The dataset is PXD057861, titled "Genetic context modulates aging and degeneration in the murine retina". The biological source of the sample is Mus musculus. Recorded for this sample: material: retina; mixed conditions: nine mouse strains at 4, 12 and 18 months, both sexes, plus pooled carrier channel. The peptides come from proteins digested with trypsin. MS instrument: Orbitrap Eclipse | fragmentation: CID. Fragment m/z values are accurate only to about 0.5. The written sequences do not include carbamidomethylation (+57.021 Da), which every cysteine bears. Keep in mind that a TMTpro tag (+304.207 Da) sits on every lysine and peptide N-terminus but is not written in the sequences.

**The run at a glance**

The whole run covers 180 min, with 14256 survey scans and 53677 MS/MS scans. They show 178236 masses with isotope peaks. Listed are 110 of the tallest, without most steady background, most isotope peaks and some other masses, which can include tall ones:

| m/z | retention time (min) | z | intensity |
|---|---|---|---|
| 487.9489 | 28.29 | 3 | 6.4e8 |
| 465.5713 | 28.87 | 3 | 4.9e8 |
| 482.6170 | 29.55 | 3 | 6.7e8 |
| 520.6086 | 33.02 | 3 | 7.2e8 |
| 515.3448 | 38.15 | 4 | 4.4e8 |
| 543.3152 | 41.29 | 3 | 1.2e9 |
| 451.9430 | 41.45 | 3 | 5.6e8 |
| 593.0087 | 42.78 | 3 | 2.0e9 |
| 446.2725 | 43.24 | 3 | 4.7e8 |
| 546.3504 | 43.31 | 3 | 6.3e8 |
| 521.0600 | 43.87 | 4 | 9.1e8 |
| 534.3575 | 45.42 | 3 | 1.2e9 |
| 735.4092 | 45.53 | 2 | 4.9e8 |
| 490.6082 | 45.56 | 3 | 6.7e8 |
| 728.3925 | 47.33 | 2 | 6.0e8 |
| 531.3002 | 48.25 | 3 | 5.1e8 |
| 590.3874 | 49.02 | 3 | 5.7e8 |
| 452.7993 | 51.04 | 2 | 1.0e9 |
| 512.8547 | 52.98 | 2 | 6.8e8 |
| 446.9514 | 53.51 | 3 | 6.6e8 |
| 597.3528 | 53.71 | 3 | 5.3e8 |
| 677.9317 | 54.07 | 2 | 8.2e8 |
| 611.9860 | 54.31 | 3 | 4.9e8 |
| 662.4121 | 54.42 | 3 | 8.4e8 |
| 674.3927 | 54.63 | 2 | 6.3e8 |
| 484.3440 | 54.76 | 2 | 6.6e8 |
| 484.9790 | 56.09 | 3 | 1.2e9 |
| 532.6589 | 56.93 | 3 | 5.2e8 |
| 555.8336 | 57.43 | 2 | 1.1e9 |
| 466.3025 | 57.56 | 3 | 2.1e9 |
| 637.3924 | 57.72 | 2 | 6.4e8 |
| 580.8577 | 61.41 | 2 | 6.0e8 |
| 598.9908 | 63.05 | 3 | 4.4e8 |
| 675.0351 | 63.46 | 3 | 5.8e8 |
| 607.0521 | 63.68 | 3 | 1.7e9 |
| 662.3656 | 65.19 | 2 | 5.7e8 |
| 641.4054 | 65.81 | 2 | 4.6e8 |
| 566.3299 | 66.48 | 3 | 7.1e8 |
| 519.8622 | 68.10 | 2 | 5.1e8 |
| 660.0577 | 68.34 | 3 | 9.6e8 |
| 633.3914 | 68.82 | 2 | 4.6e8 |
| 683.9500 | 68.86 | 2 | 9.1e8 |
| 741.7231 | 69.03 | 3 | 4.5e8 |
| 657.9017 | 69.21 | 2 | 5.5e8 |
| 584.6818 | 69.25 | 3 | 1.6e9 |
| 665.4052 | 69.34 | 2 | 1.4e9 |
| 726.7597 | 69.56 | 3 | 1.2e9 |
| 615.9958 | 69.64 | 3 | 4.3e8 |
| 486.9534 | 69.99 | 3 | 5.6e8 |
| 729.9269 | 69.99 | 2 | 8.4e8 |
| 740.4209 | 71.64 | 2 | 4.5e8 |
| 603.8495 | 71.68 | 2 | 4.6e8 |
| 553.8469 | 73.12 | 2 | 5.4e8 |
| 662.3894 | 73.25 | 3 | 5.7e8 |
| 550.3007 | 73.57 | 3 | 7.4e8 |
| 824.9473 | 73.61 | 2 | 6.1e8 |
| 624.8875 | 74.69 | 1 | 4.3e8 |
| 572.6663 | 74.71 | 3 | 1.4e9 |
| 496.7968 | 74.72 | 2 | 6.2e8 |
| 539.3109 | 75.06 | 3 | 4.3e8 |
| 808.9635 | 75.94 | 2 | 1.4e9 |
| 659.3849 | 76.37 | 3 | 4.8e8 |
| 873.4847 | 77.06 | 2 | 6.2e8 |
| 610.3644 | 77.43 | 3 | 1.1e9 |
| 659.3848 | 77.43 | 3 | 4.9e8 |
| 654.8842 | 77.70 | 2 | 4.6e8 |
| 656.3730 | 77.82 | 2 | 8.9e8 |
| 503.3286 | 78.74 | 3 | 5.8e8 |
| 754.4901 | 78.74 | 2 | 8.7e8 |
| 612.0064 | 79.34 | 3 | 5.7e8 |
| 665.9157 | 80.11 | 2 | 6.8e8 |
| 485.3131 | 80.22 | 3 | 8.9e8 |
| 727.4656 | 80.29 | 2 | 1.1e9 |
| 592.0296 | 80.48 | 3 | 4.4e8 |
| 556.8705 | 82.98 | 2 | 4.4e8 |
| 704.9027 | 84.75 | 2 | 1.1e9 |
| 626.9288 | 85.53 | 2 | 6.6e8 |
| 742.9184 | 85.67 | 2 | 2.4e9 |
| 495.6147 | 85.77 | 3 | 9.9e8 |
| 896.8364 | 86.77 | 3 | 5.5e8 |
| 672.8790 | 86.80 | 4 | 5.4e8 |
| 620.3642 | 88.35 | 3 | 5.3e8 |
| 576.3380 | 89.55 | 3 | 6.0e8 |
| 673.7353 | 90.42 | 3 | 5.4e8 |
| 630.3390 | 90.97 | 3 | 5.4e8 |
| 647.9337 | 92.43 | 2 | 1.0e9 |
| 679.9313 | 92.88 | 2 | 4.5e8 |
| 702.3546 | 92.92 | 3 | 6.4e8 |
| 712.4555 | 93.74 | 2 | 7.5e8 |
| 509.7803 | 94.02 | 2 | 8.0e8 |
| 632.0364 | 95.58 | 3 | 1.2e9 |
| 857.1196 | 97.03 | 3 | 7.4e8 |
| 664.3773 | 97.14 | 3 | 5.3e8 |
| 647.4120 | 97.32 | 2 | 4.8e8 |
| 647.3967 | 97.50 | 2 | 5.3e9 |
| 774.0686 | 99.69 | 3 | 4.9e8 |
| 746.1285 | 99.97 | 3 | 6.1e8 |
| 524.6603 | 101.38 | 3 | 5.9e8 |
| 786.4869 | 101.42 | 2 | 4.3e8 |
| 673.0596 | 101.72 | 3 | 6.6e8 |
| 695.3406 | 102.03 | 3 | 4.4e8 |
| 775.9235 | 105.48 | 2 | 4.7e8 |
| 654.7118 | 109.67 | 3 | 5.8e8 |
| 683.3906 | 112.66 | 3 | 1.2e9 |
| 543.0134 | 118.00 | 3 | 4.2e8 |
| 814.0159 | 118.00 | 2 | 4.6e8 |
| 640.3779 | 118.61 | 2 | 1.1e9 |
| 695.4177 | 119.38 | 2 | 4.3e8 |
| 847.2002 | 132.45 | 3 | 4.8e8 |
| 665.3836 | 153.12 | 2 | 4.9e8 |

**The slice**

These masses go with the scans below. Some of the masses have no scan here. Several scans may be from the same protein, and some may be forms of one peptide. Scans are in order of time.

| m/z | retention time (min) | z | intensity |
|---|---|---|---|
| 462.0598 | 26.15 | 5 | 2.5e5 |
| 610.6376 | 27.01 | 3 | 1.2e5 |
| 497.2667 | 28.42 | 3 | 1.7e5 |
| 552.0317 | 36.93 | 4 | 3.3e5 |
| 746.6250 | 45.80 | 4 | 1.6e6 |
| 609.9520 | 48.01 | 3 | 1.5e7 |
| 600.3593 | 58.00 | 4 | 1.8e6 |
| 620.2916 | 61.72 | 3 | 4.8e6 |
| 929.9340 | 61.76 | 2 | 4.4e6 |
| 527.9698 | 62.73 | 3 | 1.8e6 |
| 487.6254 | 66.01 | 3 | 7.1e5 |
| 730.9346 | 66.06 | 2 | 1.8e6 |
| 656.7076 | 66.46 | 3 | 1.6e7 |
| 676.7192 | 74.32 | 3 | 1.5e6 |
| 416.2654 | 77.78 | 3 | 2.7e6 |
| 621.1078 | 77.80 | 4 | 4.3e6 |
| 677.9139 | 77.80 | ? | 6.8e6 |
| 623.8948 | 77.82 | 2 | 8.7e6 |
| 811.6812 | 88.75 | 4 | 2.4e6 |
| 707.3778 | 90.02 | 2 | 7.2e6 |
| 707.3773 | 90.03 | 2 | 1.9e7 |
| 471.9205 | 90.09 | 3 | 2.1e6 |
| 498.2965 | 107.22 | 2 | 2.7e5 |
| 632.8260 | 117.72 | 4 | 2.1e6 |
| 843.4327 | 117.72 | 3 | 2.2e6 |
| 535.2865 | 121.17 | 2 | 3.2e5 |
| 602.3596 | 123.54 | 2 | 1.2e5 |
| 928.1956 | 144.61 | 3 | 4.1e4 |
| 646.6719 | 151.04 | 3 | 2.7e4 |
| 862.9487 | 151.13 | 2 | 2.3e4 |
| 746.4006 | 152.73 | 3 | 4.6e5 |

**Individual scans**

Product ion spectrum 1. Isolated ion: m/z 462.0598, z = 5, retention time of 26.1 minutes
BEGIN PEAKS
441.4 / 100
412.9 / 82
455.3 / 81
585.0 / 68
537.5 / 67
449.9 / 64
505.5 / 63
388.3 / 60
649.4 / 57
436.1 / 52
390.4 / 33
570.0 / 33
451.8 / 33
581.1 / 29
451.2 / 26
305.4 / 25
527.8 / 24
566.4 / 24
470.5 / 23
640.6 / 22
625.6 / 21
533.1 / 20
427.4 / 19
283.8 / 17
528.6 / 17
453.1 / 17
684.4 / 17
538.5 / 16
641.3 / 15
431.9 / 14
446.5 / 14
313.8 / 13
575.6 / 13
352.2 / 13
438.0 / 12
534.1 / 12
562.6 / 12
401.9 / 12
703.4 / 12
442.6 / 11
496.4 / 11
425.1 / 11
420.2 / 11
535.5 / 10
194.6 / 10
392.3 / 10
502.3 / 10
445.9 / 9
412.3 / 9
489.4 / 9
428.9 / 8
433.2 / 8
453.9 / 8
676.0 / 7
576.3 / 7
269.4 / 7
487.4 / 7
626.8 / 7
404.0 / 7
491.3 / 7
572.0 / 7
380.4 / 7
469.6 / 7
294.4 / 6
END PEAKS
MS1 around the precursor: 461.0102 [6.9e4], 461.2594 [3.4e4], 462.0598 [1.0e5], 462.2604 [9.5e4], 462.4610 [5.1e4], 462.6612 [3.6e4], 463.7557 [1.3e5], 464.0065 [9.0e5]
Suggested sequence: SKGQENDHVHDK
Probability: 99%
Source protein: Peptidyl-prolyl cis-trans isomerase G (Ppig, A2AR02)
Assigned peaks: 390.4 -> y7^3 | 392.3 -> b1 | 412.9 -> b2^2 | 441.4 -> b3^2 | 505.5 -> b4^2 | 527.8 -> y6^2 | 566.4 -> y2 | 570.0 -> b5^2 | 585.0 -> y7^2 | 649.4 -> y8^2 | 684.4 -> b7^2 | 703.4 -> y3

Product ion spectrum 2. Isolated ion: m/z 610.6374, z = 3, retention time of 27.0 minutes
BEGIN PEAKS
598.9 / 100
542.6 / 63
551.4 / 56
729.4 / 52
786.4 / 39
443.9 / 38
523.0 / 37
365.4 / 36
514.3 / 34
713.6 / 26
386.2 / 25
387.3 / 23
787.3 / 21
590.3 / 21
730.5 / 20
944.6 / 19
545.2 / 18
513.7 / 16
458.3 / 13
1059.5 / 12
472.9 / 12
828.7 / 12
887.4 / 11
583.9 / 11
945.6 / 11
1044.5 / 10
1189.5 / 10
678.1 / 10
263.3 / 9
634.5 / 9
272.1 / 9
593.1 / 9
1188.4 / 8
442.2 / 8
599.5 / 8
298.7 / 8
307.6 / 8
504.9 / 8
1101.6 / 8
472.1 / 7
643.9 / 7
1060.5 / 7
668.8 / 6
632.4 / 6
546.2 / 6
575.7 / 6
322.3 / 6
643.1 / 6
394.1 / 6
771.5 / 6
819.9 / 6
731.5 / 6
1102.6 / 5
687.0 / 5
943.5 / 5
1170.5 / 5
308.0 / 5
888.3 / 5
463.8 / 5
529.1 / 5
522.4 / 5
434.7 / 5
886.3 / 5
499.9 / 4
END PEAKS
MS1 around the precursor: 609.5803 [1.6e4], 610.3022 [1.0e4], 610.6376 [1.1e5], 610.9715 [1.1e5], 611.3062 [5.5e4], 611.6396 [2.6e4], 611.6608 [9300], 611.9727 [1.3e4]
Suggested sequence: HTVEN[+0.9840]GTGPSSAPDR
Probability: 99%
Source protein: Sodium/potassium/calcium exchanger 3 (Slc24a3, Q99PD7)
Assigned peaks: 272.1 -> y2-H2O or b2^2 | 365.4 -> y7^2 | 386.2 -> b4^2 | 387.3 -> y3 | 442.2 -> b1 | 443.9 -> b5^2 | 458.3 -> y4 | 472.9 -> y10^2 | 523.0 -> b7^2 | 542.6 -> b8-H2O^2 | 545.2 -> y5 | 546.2 -> y5+i | 551.4 -> b8^2 | 632.4 -> y6 | 634.5 -> b10-H2O^2 | 678.1 -> b11-H2O^2 | 687.0 -> b11^2 | 713.6 -> b12-H2O^2 | 729.4 -> y7 | 730.5 -> y7+i | 771.5 -> b4 | 786.4 -> y8 | 787.3 -> y8+i | 828.7 -> b14^2 | 887.4 -> y9 | 888.3 -> y9+i | 943.5 -> b6 | 1044.5 -> b7 | 1059.5 -> y11 | 1060.5 -> y11+i | 1101.6 -> b8 | 1102.6 -> b8+i | 1188.4 -> y12

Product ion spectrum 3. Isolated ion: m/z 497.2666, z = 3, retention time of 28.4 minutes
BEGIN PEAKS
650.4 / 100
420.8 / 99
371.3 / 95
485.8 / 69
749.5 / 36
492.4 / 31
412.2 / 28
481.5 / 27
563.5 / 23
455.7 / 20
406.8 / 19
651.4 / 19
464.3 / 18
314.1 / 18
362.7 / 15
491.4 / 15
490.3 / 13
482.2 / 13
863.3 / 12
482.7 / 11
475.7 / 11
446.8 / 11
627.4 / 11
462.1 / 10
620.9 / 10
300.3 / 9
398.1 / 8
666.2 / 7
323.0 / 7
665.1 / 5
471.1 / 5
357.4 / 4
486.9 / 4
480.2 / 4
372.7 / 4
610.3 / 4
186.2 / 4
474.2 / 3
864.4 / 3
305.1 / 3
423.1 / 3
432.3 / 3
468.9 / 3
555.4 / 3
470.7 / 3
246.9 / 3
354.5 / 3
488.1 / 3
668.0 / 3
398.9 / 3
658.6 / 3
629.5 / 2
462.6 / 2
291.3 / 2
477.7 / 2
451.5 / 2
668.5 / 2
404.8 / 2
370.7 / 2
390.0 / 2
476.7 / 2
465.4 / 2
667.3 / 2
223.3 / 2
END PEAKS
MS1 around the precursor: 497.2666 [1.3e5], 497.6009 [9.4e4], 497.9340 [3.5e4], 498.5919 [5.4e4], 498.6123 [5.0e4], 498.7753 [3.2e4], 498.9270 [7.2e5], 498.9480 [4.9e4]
Suggested sequence: ANHNVSAPYGR
Probability: 99%
Source protein: Cytoplasmic FMR1-interacting protein 1 (Cyfip1, Q7TMB8) (or a close relative)
Assigned peaks: 314.1 -> b3^2 | 371.3 -> b4^2 | 420.8 -> b5^2 | 432.3 -> y8^2 | 464.3 -> b6^2 | 490.3 -> b2 | 492.4 -> y4 | 563.5 -> y5 | 620.9 -> b9-H2O^2 | 627.4 -> b3 | 650.4 -> y6 | 651.4 -> y6+i | 658.6 -> b10^2 | 749.5 -> y7 | 863.3 -> y8 | 864.4 -> y8+i

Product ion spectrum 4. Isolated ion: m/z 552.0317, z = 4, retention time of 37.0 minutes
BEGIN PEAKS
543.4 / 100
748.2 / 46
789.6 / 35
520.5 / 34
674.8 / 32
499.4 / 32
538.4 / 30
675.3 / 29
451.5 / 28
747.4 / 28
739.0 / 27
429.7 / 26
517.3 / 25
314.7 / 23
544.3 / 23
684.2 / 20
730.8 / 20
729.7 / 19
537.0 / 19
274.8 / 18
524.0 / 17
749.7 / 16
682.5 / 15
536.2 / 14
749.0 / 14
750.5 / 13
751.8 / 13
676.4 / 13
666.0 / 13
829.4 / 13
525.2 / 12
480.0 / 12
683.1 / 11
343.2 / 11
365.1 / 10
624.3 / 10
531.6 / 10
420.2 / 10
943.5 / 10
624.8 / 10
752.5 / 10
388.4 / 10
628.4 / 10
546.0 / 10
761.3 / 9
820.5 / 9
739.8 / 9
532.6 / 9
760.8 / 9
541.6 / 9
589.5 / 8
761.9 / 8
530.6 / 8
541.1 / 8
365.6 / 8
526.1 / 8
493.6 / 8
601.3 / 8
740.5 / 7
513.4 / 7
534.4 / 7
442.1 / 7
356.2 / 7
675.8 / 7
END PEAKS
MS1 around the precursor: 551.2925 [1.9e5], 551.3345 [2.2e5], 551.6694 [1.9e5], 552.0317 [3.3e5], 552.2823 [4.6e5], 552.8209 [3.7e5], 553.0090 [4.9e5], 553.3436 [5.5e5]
Suggested sequence: GHETQTTCWDHPK
Probability: 99%
Source protein: Dystrophin Dp71b (Dmd, A0A023ZT56)
Assigned peaks: 365.6 -> b4^2 | 451.5 -> y1 | 480.0 -> b6^2 | 499.4 -> b2 | 624.8 -> y7^2 | 628.4 -> b3 | 674.8 -> y8^2 | 739.0 -> y9^2 | 761.3 -> b10^2 | 789.6 -> y10^2

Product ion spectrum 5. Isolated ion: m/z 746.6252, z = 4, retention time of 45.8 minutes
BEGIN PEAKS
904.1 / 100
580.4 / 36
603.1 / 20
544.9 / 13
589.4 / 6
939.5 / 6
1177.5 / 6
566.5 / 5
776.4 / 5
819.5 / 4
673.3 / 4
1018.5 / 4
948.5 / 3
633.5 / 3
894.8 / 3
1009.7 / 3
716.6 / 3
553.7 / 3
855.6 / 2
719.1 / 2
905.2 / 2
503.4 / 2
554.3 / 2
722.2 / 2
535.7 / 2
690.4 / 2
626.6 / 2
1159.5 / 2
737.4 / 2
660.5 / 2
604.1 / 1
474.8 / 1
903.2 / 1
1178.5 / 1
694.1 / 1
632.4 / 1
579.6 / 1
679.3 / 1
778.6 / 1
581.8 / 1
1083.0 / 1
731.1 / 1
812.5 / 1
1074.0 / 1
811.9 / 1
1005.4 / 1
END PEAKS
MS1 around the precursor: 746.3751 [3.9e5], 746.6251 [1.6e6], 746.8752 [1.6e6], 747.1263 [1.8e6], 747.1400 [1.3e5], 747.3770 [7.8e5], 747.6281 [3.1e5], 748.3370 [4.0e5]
Suggested sequence: QEAGEEGTAPSAN[+0.9840]GDTKVEEAQR
Probability: 90%
Source protein: High mobility group nucleosome-binding domain-containing protein 3 (Hmgn3, Q9DCB1)
Assigned peaks: 503.4 -> y4 | 544.9 -> b8-H2O^2 | 580.4 -> b9-H2O^2 | 603.1 -> y14^3 | 633.5 -> b3 | 719.1 -> y10^2 | 776.4 -> y11^2 | 819.5 -> b5 | 855.6 -> y13^2 | 904.1 -> y14^2 | 939.5 -> y15^2 | 948.5 -> b6 | 1009.7 -> y17-H2O^2 | 1018.5 -> y17^2 | 1177.5 -> b9 | 1178.5 -> b9+i

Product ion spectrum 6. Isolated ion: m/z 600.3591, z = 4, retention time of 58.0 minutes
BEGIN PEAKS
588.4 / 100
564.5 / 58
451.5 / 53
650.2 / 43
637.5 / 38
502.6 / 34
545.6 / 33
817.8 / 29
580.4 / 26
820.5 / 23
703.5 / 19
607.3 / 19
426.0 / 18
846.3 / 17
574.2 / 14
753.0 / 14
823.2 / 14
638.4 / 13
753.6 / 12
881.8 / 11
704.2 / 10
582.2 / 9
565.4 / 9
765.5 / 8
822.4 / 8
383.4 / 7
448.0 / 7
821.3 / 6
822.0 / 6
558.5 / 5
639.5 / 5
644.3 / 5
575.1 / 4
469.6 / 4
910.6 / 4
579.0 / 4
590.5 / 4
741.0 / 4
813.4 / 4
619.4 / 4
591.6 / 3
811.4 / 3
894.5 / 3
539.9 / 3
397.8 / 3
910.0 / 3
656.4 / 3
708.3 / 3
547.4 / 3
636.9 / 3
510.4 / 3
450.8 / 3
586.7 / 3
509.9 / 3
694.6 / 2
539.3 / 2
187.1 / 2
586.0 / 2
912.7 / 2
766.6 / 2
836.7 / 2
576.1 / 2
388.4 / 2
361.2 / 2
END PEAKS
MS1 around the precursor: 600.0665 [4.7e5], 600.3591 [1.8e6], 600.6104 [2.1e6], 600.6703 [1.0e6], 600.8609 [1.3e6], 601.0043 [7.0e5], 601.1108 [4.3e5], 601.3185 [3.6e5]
Suggested sequence: IKPAATSQVEGAGEK
Probability: 99%
Source protein: Zinc finger protein 512 (Znf512, Q69Z99)
Assigned peaks: 426.0 -> b2^2 | 451.5 -> y1 | 545.6 -> b5^2 | 580.4 -> y2 | 637.5 -> y3 | 638.4 -> y3+i | 703.5 -> b8^2 | 753.0 -> b9^2 | 765.5 -> y5 | 766.6 -> y5+i | 817.8 -> b10^2 | 846.3 -> b11^2 | 881.8 -> b12^2 | 894.5 -> y6 | 910.0 -> b13^2

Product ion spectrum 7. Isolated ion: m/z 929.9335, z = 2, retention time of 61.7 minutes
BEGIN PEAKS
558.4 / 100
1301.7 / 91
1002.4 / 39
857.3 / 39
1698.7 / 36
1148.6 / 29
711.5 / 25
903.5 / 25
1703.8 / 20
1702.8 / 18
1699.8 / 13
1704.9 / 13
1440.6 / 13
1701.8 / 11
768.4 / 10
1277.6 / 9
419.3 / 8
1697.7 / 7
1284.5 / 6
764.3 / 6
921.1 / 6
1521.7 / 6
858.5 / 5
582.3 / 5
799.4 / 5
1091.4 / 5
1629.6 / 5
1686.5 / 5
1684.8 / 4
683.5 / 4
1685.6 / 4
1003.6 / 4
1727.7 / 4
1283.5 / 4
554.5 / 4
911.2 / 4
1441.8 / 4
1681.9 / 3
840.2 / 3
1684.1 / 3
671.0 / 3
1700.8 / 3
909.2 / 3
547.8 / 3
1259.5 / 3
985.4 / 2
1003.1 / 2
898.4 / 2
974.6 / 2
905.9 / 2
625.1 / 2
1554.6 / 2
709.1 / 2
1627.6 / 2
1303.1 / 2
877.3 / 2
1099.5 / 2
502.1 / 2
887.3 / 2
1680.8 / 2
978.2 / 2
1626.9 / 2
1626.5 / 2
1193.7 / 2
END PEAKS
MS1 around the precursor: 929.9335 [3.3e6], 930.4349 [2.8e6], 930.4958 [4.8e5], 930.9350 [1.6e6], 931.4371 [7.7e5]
Suggested sequence: NYEGYAPSDGYYR
Probability: 99%
Source protein: Synaptic vesicle glycoprotein 2B (Sv2b, Q8BG39)
Assigned peaks: 419.3 -> b1 | 554.5 -> a2 | 558.4 -> y4 | 582.3 -> b2 | 683.5 -> a3 | 711.5 -> b3 | 768.4 -> b4 | 857.3 -> y7 | 903.5 -> a5 | 921.1 -> parent-H2O^2 | 974.6 -> a6 | 985.4 -> b6-NH3 | 1002.4 -> b6 | 1091.4 -> y9 | 1148.6 -> y10 | 1259.5 -> y11-H2O | 1277.6 -> y11 | 1283.5 -> b9-H2O | 1301.7 -> b9 | 1440.6 -> y12 | 1441.8 -> y12+i | 1521.7 -> b11 | 1684.8 -> b12

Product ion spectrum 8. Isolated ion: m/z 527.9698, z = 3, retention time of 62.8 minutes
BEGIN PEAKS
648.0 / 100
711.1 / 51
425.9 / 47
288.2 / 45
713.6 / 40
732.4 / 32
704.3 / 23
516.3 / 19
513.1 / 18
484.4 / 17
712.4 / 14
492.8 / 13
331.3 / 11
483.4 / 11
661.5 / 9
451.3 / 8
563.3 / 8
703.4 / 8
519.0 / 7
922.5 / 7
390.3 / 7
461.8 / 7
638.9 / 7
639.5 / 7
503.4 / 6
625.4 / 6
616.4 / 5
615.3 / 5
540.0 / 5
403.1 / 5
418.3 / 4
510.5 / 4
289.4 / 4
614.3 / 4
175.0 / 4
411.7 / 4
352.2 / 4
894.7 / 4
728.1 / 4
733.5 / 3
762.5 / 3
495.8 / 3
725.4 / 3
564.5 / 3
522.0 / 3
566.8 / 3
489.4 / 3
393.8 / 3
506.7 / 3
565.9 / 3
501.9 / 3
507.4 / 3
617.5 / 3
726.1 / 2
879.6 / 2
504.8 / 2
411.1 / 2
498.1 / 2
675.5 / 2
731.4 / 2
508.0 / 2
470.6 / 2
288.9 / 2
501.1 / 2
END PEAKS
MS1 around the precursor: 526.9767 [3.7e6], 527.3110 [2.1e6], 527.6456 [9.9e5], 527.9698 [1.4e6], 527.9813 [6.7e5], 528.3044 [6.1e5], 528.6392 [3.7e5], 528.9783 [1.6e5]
Suggested sequence: ALQDFSQVTLR
Probability: 98%
Source protein: Cytoplasmic FMR1-interacting protein 1 (Cyfip1, Q7TMB8)
Assigned peaks: 288.2 -> y2 | 352.2 -> y6^2 | 425.9 -> y7^2 | 483.4 -> y8^2 | 489.4 -> b2 | 616.4 -> y5 | 648.0 -> b9^2 | 703.4 -> y6 | 704.3 -> b10^2 | 732.4 -> b4 | 733.5 -> b4+i | 879.6 -> b5

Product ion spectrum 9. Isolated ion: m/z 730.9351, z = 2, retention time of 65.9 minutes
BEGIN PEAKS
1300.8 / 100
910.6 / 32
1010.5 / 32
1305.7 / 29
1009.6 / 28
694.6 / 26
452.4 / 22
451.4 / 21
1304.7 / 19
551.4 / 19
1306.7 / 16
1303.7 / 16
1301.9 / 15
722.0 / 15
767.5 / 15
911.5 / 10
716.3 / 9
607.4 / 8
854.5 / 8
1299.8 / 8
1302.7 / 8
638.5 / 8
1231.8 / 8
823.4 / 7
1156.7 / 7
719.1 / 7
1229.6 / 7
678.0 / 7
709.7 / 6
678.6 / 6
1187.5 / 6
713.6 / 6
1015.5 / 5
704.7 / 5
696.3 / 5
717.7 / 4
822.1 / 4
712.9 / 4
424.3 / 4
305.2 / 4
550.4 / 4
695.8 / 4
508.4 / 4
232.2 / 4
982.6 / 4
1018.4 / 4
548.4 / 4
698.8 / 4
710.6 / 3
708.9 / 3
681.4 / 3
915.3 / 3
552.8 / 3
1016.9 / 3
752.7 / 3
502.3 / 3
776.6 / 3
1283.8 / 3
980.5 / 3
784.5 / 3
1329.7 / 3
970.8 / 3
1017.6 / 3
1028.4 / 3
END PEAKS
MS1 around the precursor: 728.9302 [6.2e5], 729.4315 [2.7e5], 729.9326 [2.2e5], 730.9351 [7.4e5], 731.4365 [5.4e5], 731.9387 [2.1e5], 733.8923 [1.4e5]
Suggested sequence: FVSESGVK
Probability: 99%
Source protein: Zinc finger protein 512 (Znf512, Q69Z99)
Assigned peaks: 424.3 -> a1 | 451.4 -> y1 | 452.4 -> b1 | 550.4 -> y2 | 551.4 -> b2 | 607.4 -> y3 | 638.5 -> b3 | 694.6 -> y4 | 695.8 -> y4+i | 722.0 -> parent-H2O^2 | 767.5 -> b4 | 854.5 -> b5 | 910.6 -> y6 | 982.6 -> a7 | 1009.6 -> y7 | 1010.5 -> b7

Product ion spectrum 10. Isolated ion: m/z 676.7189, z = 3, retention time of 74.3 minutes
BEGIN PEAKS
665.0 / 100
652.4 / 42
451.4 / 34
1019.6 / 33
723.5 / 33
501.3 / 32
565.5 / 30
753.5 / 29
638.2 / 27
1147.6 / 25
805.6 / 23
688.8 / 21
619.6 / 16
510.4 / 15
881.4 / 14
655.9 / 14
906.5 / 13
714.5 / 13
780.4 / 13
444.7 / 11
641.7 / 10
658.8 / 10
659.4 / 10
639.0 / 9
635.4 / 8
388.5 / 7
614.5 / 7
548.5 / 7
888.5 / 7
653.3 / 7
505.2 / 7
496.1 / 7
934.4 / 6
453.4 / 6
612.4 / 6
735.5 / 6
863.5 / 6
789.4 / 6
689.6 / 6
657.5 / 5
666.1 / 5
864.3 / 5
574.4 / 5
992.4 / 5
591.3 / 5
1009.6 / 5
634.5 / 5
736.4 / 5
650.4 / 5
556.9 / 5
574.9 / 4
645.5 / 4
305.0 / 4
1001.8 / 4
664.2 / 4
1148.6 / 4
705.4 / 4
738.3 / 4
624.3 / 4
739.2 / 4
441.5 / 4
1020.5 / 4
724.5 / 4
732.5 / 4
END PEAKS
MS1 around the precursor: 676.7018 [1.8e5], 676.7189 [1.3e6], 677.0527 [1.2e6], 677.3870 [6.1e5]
Suggested sequence: QSVWTLQQTSNK
Probability: 99%
Source protein: Prominin-1 (Prom1, O54990)
Assigned peaks: 451.4 -> y1 | 501.3 -> b6-H2O^2 | 505.2 -> y6^2 | 510.4 -> b6^2 | 565.5 -> y2 or b7-H2O^2 | 574.4 -> b7^2 | 612.4 -> y8^2 | 635.4 -> y3-NH3 | 638.2 -> b8^2 | 652.4 -> y3 | 653.3 -> y3+i | 688.8 -> b9^2 | 705.4 -> y9^2 | 723.5 -> b10-H2O^2 | 732.5 -> b10^2 | 735.5 -> y4-H2O | 753.5 -> y4 | 780.4 -> b11-H2O^2 | 805.6 -> b4 | 863.5 -> y5-H2O | 881.4 -> y5 | 888.5 -> b5-H2O | 906.5 -> b5 | 1009.6 -> y6 | 1019.6 -> b6 | 1020.5 -> b6+i | 1147.6 -> b7 | 1148.6 -> b7+i

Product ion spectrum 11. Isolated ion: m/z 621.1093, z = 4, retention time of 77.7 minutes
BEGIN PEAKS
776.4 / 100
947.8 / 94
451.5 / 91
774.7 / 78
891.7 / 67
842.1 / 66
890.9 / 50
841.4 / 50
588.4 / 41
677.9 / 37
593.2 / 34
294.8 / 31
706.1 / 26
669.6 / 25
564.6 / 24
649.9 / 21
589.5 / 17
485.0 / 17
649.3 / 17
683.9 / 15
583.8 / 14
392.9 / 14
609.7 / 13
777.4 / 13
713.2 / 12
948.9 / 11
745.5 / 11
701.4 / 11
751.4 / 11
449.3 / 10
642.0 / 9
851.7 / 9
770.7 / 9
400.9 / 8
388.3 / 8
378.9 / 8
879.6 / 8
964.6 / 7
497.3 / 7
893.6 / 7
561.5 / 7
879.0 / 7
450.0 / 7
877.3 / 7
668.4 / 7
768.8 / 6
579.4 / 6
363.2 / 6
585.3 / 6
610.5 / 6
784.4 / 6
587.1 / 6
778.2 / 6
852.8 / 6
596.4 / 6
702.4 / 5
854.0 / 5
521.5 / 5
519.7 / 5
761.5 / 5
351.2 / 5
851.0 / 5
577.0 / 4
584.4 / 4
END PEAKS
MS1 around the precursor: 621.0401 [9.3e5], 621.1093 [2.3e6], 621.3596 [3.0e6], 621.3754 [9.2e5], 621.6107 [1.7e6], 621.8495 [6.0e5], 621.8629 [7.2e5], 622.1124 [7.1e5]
Suggested sequence: YTRPGLPTFSQEVLHK
Probability: 99%
Source protein: Zinc finger protein 512 (Znf512, Q69Z99)
Assigned peaks: 294.8 -> y2^2 | 400.9 -> y4^2 | 451.5 -> y1 | 588.4 -> y2 | 589.5 -> y2+i | 669.6 -> b9^2 | 677.9 -> b15^3 | 701.4 -> y3 | 702.4 -> y3+i | 713.2 -> b10^2 | 745.5 -> y10^2 | 841.4 -> b12^2 | 879.0 -> y13^2 | 879.6 -> b5 | 890.9 -> b13^2 | 947.8 -> b14^2

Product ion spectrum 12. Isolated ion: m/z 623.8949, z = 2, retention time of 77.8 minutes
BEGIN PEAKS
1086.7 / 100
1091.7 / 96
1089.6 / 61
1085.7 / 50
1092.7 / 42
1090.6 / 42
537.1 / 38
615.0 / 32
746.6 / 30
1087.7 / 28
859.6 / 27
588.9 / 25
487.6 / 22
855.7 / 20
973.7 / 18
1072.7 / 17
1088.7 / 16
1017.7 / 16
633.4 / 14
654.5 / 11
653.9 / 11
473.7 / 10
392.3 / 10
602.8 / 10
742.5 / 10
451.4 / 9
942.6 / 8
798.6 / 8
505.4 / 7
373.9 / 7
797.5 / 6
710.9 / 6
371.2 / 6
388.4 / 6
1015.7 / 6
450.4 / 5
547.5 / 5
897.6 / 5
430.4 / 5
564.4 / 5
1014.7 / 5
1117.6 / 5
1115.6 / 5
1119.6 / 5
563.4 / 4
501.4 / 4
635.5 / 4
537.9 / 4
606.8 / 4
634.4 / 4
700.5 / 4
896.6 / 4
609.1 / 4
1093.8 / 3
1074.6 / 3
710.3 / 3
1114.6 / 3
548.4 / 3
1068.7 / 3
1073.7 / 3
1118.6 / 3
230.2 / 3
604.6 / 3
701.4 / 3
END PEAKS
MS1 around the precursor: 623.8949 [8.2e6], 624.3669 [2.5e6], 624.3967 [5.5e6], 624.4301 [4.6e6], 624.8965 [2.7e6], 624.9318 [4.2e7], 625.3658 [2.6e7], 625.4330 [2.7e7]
Suggested sequence: SLQLINVR
Probability: 99%
Source protein: Interphotoreceptor matrix proteoglycan 2 (Impg2, Q80XH2)
Assigned peaks: 371.2 -> y3-NH3 | 388.4 -> y3 | 392.3 -> b1 | 501.4 -> y4 | 505.4 -> b2 | 615.0 -> parent-H2O^2 | 633.4 -> b3 | 634.4 -> b3+i | 742.5 -> y6 | 746.6 -> b4 | 855.7 -> y7 | 859.6 -> b5 | 973.7 -> b6 | 1072.7 -> b7 | 1073.7 -> b7+i

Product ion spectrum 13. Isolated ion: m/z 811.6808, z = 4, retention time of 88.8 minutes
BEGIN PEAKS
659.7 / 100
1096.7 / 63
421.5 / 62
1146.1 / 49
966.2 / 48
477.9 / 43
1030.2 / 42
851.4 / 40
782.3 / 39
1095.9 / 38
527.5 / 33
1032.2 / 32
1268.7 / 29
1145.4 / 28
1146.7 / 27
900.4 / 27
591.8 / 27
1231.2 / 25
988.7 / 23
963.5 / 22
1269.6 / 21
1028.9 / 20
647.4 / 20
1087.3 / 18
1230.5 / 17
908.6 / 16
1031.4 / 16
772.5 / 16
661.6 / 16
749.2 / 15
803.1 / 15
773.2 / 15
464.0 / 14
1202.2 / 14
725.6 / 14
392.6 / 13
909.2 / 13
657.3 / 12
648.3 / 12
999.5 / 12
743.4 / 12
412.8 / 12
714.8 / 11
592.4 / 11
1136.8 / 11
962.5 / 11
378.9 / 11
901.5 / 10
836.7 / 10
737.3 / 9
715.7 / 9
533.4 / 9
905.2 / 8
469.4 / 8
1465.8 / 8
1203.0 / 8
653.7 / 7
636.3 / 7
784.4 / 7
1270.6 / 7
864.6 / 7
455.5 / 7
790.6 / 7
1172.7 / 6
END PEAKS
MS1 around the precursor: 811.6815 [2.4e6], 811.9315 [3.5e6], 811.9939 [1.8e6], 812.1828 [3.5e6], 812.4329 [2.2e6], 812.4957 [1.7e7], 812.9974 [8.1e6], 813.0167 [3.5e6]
Suggested sequence: VENHGLVEMDDKPTAVYTISNFR
Probability: 99%
Source protein: Interphotoreceptor matrix proteoglycan 2 (Impg2, Q80XH2)
Assigned peaks: 392.6 -> b4^2 | 421.5 -> b5^2 | 477.9 -> b6^2 | 527.5 -> b7^2 | 533.4 -> b2 | 591.8 -> b8^2 | 636.3 -> y5 | 647.4 -> b3 | 657.3 -> b9^2 | 659.7 -> b12^3 | 714.8 -> b10^2 | 737.3 -> y6 | 749.2 -> b15^3 | 772.5 -> b11^2 | 782.3 -> b16^3 | 784.4 -> b4 | 836.7 -> b17^3 | 851.4 -> y12^2 | 900.4 -> y7 | 901.5 -> y7+i | 908.6 -> y13^2 | 966.2 -> y14^2 | 988.7 -> b12^2 | 999.5 -> y8 | 1095.9 -> y16^2 | 1146.1 -> y17^2 | 1172.7 -> b16^2 | 1202.2 -> y18^2 | 1230.5 -> y19^2 | 1268.7 -> y11 | 1269.6 -> y11+i

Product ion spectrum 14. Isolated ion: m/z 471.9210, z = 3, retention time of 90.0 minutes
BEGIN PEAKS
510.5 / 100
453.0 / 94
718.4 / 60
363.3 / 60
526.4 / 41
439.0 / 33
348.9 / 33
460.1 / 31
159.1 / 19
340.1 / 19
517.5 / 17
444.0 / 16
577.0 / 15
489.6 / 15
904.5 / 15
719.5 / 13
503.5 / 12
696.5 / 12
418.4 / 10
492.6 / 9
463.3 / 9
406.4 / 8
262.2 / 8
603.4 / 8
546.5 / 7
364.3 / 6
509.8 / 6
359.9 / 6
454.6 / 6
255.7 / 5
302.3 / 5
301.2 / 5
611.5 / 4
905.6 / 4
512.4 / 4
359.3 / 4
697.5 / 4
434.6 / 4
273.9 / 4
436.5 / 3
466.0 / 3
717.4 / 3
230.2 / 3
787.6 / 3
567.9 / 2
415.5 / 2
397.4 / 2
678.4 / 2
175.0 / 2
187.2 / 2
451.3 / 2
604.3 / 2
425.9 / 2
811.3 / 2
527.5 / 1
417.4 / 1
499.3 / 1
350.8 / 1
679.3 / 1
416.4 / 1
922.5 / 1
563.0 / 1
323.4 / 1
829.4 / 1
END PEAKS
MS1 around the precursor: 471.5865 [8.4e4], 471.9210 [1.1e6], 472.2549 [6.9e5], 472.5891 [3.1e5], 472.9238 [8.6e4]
Suggested sequence: LAGGDWFTSR
Probability: 99%
Source protein: Serine/threonine-protein phosphatase 2A 65 kDa regulatory subunit A alpha isoform (Ppp2r1a, Q76MZ3)
Assigned peaks: 159.1 -> immonium W | 262.2 -> y2 | 340.1 -> y5-H2O^2 | 348.9 -> y5^2 | 359.9 -> b5^2 | 363.3 -> y3 | 364.3 -> y3+i | 397.4 -> y6-H2O^2 | 406.4 -> y6^2 | 418.4 -> b1 | 444.0 -> b6-H2O^2 | 453.0 -> b6^2 | 463.3 -> y8^2 | 489.6 -> b2 | 510.5 -> y4 | 517.5 -> b7-H2O^2 | 526.4 -> b7^2 | 546.5 -> b3 | 567.9 -> b8-H2O^2 | 577.0 -> b8^2 | 603.4 -> b4 | 604.3 -> b4+i | 611.5 -> b9-H2O^2 | 696.5 -> y5 | 697.5 -> y5+i | 718.4 -> b5 | 719.5 -> b5+i | 904.5 -> b6 | 905.6 -> b6+i

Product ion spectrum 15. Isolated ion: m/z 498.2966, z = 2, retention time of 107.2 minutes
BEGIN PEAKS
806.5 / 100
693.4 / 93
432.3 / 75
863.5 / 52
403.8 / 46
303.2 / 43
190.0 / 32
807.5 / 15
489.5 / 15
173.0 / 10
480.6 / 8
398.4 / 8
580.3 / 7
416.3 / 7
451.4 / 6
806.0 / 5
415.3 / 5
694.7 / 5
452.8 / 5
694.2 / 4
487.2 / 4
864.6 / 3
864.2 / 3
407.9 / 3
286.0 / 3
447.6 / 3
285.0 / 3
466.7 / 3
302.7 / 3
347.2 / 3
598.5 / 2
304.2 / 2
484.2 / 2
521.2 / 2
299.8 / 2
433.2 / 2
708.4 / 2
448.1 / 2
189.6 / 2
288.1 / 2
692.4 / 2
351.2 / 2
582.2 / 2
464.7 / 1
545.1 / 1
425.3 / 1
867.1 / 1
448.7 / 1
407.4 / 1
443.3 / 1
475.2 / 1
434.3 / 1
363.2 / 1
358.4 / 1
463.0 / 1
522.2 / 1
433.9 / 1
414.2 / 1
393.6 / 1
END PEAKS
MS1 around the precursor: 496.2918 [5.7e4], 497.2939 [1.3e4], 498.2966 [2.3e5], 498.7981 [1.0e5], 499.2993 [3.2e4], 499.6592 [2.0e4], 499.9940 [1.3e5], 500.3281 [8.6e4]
Suggested sequence: FGAILGN
Probability: 99%
Source protein: Synaptic vesicle glycoprotein 2B (Sv2b, Q8BG39)
Assigned peaks: 173.0 -> y2-NH3 | 190.0 -> y2 | 303.2 -> y3 | 416.3 -> y4 | 487.2 -> y5 | 489.5 -> parent-H2O^2 | 580.3 -> b3 | 693.4 -> b4 | 694.2 -> b4+i | 806.5 -> b5 | 807.5 -> b5+i | 863.5 -> b6

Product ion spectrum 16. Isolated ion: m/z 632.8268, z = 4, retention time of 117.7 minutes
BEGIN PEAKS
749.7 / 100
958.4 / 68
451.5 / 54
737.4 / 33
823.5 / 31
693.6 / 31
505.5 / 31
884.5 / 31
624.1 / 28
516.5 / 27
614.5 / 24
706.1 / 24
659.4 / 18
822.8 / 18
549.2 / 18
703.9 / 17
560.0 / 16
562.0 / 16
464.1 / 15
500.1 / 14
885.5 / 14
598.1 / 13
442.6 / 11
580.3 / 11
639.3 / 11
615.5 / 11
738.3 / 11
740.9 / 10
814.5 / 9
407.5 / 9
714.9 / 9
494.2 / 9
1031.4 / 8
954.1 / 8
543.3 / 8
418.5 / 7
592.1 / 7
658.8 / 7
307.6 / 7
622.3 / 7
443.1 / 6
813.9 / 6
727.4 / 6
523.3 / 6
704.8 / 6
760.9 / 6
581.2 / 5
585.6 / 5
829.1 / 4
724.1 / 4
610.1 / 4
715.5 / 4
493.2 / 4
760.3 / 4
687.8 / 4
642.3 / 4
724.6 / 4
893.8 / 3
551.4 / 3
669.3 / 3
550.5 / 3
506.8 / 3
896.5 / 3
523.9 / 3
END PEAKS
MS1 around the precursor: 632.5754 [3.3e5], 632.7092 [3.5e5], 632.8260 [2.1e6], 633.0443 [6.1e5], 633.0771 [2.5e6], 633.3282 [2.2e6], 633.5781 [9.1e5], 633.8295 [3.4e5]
Suggested sequence: AFVDFFSQCLHEEYK
Probability: 99%
Source protein: Very-long-chain 3-oxoacyl-CoA reductase (Hsd17b12, O70503)
Assigned peaks: 451.5 -> y1 | 500.1 -> y9^3 | 505.5 -> y5^2 or b2-H2O | 516.5 -> b6^2 | 523.3 -> b2 | 549.2 -> y10^3 | 560.0 -> b7^2 | 562.0 -> y6^2 | 598.1 -> y11^3 | 614.5 -> y2 | 615.5 -> y2+i | 622.3 -> b3 | 624.1 -> b8^2 | 703.9 -> b9^2 | 706.1 -> y8^2 | 737.4 -> b4 | 738.3 -> b4+i | 749.7 -> y9^2 | 822.8 -> y10^2 | 829.1 -> b11^2 | 884.5 -> b5 | 885.5 -> b5+i | 896.5 -> y11^2 | 954.1 -> y12^2 | 958.4 -> b13^2

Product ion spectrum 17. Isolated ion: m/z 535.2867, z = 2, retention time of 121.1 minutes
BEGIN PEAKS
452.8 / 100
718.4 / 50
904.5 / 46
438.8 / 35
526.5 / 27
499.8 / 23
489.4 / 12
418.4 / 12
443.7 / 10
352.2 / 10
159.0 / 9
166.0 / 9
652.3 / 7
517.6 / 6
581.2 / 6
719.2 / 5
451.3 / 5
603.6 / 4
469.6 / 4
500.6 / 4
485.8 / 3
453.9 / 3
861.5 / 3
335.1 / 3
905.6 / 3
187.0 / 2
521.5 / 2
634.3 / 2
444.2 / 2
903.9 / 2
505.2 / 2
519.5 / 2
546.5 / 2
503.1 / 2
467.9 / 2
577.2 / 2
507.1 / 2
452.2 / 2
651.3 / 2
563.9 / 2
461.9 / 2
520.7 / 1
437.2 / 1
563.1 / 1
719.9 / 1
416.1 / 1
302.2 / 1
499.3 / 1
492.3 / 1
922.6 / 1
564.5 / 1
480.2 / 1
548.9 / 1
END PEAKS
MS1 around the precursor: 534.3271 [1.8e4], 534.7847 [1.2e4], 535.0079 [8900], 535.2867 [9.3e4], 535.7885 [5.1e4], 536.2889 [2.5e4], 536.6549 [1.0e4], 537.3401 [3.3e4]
Compared with scan 14, the neutral mass is about 344.18 Da lighter. Shared peaks include scan 14's b1, b2, b4, b5 and b6. Moved by the same mass: scan 14's y4 to 166.0 (y1 here), y5 to 352.2 (y2 here).
Suggested sequence: LAGGDWF
Probability: 99%
Source protein: Serine/threonine-protein phosphatase 2A 65 kDa regulatory subunit A alpha isoform (Ppp2r1a, Q76MZ3)
Assigned peaks: 159.0 -> immonium W | 166.0 -> y1 | 335.1 -> y2-NH3 | 352.2 -> y2 | 418.4 -> b1 | 489.4 -> b2 | 526.5 -> parent-H2O^2 | 581.2 -> y5 | 603.6 -> b4 | 634.3 -> y6-H2O | 652.3 -> y6 | 718.4 -> b5 | 719.2 -> b5+i | 904.5 -> b6 | 905.6 -> b6+i

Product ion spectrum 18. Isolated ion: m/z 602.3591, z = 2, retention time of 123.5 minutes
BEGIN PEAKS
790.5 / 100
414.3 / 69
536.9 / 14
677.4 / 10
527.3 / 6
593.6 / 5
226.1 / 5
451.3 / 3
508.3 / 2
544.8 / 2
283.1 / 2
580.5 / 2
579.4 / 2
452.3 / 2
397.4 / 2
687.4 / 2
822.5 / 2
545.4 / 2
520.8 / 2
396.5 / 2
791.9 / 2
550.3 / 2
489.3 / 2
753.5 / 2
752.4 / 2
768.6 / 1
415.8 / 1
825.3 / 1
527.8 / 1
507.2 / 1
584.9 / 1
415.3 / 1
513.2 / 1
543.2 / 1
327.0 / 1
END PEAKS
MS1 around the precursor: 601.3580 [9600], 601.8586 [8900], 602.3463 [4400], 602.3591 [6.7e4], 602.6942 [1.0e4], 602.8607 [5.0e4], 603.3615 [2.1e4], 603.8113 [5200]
Suggested sequence: MAGLLPQGL
Probability: 99%
Source protein: Zinc finger protein castor homolog 1 (Casz1, Q9CWL2)
Assigned peaks: 397.4 -> y4-NH3 | 414.3 -> y4 | 415.3 -> y4+i | 527.3 -> y5 | 593.6 -> parent-H2O^2 | 677.4 -> b4 | 790.5 -> b5

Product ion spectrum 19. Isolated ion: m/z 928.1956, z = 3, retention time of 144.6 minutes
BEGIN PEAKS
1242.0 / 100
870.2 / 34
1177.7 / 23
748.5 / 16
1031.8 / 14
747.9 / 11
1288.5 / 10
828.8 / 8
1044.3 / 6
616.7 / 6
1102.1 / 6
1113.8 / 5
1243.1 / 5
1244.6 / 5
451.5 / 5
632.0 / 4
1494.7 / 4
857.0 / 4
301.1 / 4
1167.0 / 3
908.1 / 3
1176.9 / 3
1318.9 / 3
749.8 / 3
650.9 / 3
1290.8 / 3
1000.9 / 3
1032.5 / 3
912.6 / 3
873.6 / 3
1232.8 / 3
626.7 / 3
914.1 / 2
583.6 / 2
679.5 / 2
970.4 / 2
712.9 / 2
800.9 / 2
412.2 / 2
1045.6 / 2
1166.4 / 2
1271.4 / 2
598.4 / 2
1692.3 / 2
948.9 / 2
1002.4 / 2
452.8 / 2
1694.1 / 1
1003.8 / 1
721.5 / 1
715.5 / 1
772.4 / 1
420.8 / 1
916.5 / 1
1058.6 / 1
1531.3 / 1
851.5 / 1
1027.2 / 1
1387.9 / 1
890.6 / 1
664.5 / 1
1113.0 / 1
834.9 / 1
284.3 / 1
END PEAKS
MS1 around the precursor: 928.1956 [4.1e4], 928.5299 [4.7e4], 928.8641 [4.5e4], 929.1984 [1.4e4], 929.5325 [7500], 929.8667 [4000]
Suggested sequence: LKAPFSELPFLPLYQEPGQ
Probability: 99%
Source protein: Isoform 2 of Nuclear receptor-interacting protein 2 (Nrip2, Q9JHR9-2)
Assigned peaks: 301.1 -> y3 | 626.7 -> b6^2 | 747.9 -> b8^2 | 870.2 -> b10^2 | 1031.8 -> b13^2 | 1044.3 -> y9 | 1232.8 -> b16-H2O^2 | 1242.0 -> b16^2 | 1288.5 -> y11 | 1318.9 -> b18^2 | 1494.7 -> b8

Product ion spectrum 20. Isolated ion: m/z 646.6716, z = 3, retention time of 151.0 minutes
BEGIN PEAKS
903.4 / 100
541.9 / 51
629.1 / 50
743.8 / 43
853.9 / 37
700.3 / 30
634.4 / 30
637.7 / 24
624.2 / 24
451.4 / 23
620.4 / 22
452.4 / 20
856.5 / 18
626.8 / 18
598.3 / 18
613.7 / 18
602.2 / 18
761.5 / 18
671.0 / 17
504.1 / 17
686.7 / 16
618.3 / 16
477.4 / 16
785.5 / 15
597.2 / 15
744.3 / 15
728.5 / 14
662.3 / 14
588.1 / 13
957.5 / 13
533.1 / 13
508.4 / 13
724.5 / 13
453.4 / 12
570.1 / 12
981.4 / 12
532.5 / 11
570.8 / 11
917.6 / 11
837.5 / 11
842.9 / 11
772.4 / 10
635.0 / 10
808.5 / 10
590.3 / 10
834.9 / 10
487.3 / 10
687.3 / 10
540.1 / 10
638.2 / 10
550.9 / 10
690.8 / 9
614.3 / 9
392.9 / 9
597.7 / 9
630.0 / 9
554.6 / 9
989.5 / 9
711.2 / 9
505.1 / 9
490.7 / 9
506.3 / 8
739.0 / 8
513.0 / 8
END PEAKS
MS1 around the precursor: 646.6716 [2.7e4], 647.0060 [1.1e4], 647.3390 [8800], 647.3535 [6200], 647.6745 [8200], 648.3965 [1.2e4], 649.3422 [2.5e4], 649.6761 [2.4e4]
Suggested sequence: FFEGPVTGIFSGYVN
Probability: 90%
Source protein: Exportin-2 (Cse1l, Q9ERK4)
Assigned peaks: 541.9 -> b7^2 | 700.3 -> b10^2 | 728.5 -> b3 | 743.8 -> b11^2 | 785.5 -> b4 | 853.9 -> b13^2 | 856.5 -> y8 | 903.4 -> b14^2 | 957.5 -> y9

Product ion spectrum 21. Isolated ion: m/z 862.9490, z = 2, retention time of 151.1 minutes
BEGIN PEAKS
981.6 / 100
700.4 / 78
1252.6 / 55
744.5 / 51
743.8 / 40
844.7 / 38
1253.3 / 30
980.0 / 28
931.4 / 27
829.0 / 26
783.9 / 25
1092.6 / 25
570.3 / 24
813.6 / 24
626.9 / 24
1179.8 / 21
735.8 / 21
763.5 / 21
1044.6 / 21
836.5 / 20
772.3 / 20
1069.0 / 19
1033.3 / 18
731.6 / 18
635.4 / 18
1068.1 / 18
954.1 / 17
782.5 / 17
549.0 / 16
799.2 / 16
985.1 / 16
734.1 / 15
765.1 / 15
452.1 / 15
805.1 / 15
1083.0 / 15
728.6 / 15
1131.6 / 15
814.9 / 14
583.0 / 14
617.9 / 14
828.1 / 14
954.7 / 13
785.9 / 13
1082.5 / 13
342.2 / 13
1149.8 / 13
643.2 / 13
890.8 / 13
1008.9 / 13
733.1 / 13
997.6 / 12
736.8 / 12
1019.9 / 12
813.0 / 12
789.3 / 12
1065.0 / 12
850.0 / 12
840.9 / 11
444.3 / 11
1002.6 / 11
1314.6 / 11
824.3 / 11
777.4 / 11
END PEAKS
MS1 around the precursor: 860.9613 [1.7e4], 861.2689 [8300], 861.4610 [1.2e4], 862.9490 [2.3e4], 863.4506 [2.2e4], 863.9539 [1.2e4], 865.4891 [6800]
Against scan 20, this peptide measures about 213.11 Da lighter. Recurring here: that scan's b3. Moved by the same mass: scan 20's y8 to 643.2 (y6 here), y9 to 744.5 (y7 here).
Suggested sequence: FFEGPVTGIFSGY
Probability: 99%
Source protein: Exportin-2 (Cse1l, Q9ERK4)
Assigned peaks: 643.2 -> y6 | 700.4 -> a3 | 728.6 -> b3 | 744.5 -> y7 | 981.6 -> b6 | 997.6 -> y10 | 1082.5 -> b7 | 1252.6 -> b9

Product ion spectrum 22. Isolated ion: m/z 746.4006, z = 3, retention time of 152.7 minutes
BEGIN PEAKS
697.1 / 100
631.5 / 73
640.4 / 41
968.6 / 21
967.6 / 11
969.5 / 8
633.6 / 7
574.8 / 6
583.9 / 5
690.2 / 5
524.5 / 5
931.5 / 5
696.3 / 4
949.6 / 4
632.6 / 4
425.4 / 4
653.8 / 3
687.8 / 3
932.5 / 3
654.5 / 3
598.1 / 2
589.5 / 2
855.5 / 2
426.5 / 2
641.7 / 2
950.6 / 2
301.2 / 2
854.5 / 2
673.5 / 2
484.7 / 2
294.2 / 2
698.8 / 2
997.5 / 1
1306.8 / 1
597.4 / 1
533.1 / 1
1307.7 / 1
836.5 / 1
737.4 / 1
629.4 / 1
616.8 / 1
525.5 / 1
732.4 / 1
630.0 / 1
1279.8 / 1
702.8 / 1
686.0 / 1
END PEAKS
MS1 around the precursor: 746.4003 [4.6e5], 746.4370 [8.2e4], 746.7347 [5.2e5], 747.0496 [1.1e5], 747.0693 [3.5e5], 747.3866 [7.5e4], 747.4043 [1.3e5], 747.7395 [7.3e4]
Suggested sequence: APFSELPFLPLYQEPGQ
Probability: 90%
Source protein: Isoform 2 of Nuclear receptor-interacting protein 2 (Nrip2, Q9JHR9-2)
Assigned peaks: 653.8 -> b9^2 | 949.6 -> b6 | 950.6 -> b6+i | 968.6 -> b14^2 | 1306.8 -> b9 | 1307.7 -> b9+i

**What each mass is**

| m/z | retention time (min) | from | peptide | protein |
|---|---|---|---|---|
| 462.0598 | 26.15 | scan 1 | SKGQENDHVHDK | Ppig |
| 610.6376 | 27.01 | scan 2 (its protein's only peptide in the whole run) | HTVEN[+0.9840]GTGPSSAPDR | Slc24a3 (rests on one peptide) |
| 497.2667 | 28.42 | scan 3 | ANHNVSAPYGR | Cyfip1 (or a close relative) |
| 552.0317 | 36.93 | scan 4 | GHETQTTCWDHPK | Dmd |
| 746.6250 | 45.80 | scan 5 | QEAGEEGTAPSAN[+0.9840]GDTKVEEAQR | Hmgn3 |
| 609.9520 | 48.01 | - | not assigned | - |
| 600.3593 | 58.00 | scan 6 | IKPAATSQVEGAGEK | Znf512 |
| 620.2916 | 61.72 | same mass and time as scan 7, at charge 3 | NYEGYAPSDGYYR | Sv2b |
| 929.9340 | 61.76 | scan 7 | NYEGYAPSDGYYR | Sv2b |
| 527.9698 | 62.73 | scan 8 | ALQDFSQVTLR | Cyfip1 |
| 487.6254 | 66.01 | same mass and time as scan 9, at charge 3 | FVSESGVK | Znf512 |
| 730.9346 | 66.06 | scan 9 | FVSESGVK | Znf512 |
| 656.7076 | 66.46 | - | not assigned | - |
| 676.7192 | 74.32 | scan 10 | QSVWTLQQTSNK | Prom1 |
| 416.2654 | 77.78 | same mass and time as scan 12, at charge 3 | SLQLINVR | Impg2 |
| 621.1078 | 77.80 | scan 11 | YTRPGLPTFSQEVLHK | Znf512 |
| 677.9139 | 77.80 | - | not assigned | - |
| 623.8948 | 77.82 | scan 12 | SLQLINVR | Impg2 |
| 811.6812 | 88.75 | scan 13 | VENHGLVEMDDKPTAVYTISNFR | Impg2 |
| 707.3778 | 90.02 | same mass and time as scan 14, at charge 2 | LAGGDWFTSR | Ppp2r1a |
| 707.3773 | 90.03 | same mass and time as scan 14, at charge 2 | LAGGDWFTSR | Ppp2r1a |
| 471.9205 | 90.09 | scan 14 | LAGGDWFTSR | Ppp2r1a |
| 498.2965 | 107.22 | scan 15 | FGAILGN | Sv2b |
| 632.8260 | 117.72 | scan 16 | AFVDFFSQCLHEEYK | Hsd17b12 |
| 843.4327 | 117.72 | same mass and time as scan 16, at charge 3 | AFVDFFSQCLHEEYK | Hsd17b12 |
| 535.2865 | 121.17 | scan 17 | LAGGDWF | Ppp2r1a |
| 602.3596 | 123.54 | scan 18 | MAGLLPQGL | Casz1 |
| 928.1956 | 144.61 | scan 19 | LKAPFSELPFLPLYQEPGQ | Nrip2 |
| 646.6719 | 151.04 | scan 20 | FFEGPVTGIFSGYVN | Cse1l |
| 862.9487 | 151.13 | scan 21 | FFEGPVTGIFSGY | Cse1l |
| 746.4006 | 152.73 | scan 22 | APFSELPFLPLYQEPGQ | Nrip2 |

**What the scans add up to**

- Scans 3 and 8: 2 peptides of Cytoplasmic FMR1-interacting protein 1 (Cyfip1, Q7TMB8). These scans cover residues 483-493 and 828-838 of its 1253 residues. 1 of the peptides could also come from a close relative.
- Scans 6, 9 and 11: 3 peptides of Zinc finger protein 512 (Znf512, Q69Z99). These scans cover residues 83-97, 382-397 and 451-458 of its 562 residues.
- Scans 7 and 15: 2 peptides of Synaptic vesicle glycoprotein 2B (Sv2b, Q8BG39). These scans cover residues 9-21 and 636-642 of its 683 residues.
- Scans 12 and 13: 2 peptides of Interphotoreceptor matrix proteoglycan 2 (Impg2, Q80XH2). These scans cover residues 329-351 and 375-382 of its 1243 residues.
- Scans 14 and 17: 2 peptides of Serine/threonine-protein phosphatase 2A 65 kDa regulatory subunit A alpha isoform (Ppp2r1a, Q76MZ3). These scans cover residues 135-144 of its 589 residues.
- Scans 19 and 22: 2 peptides of Isoform 2 of Nuclear receptor-interacting protein 2 (Nrip2, Q9JHR9-2). These scans cover residues 211-229 of its 229 residues.
- Scans 20 and 21: 2 peptides of Exportin-2 (Cse1l, Q9ERK4). These scans cover residues 396-410 of its 971 residues.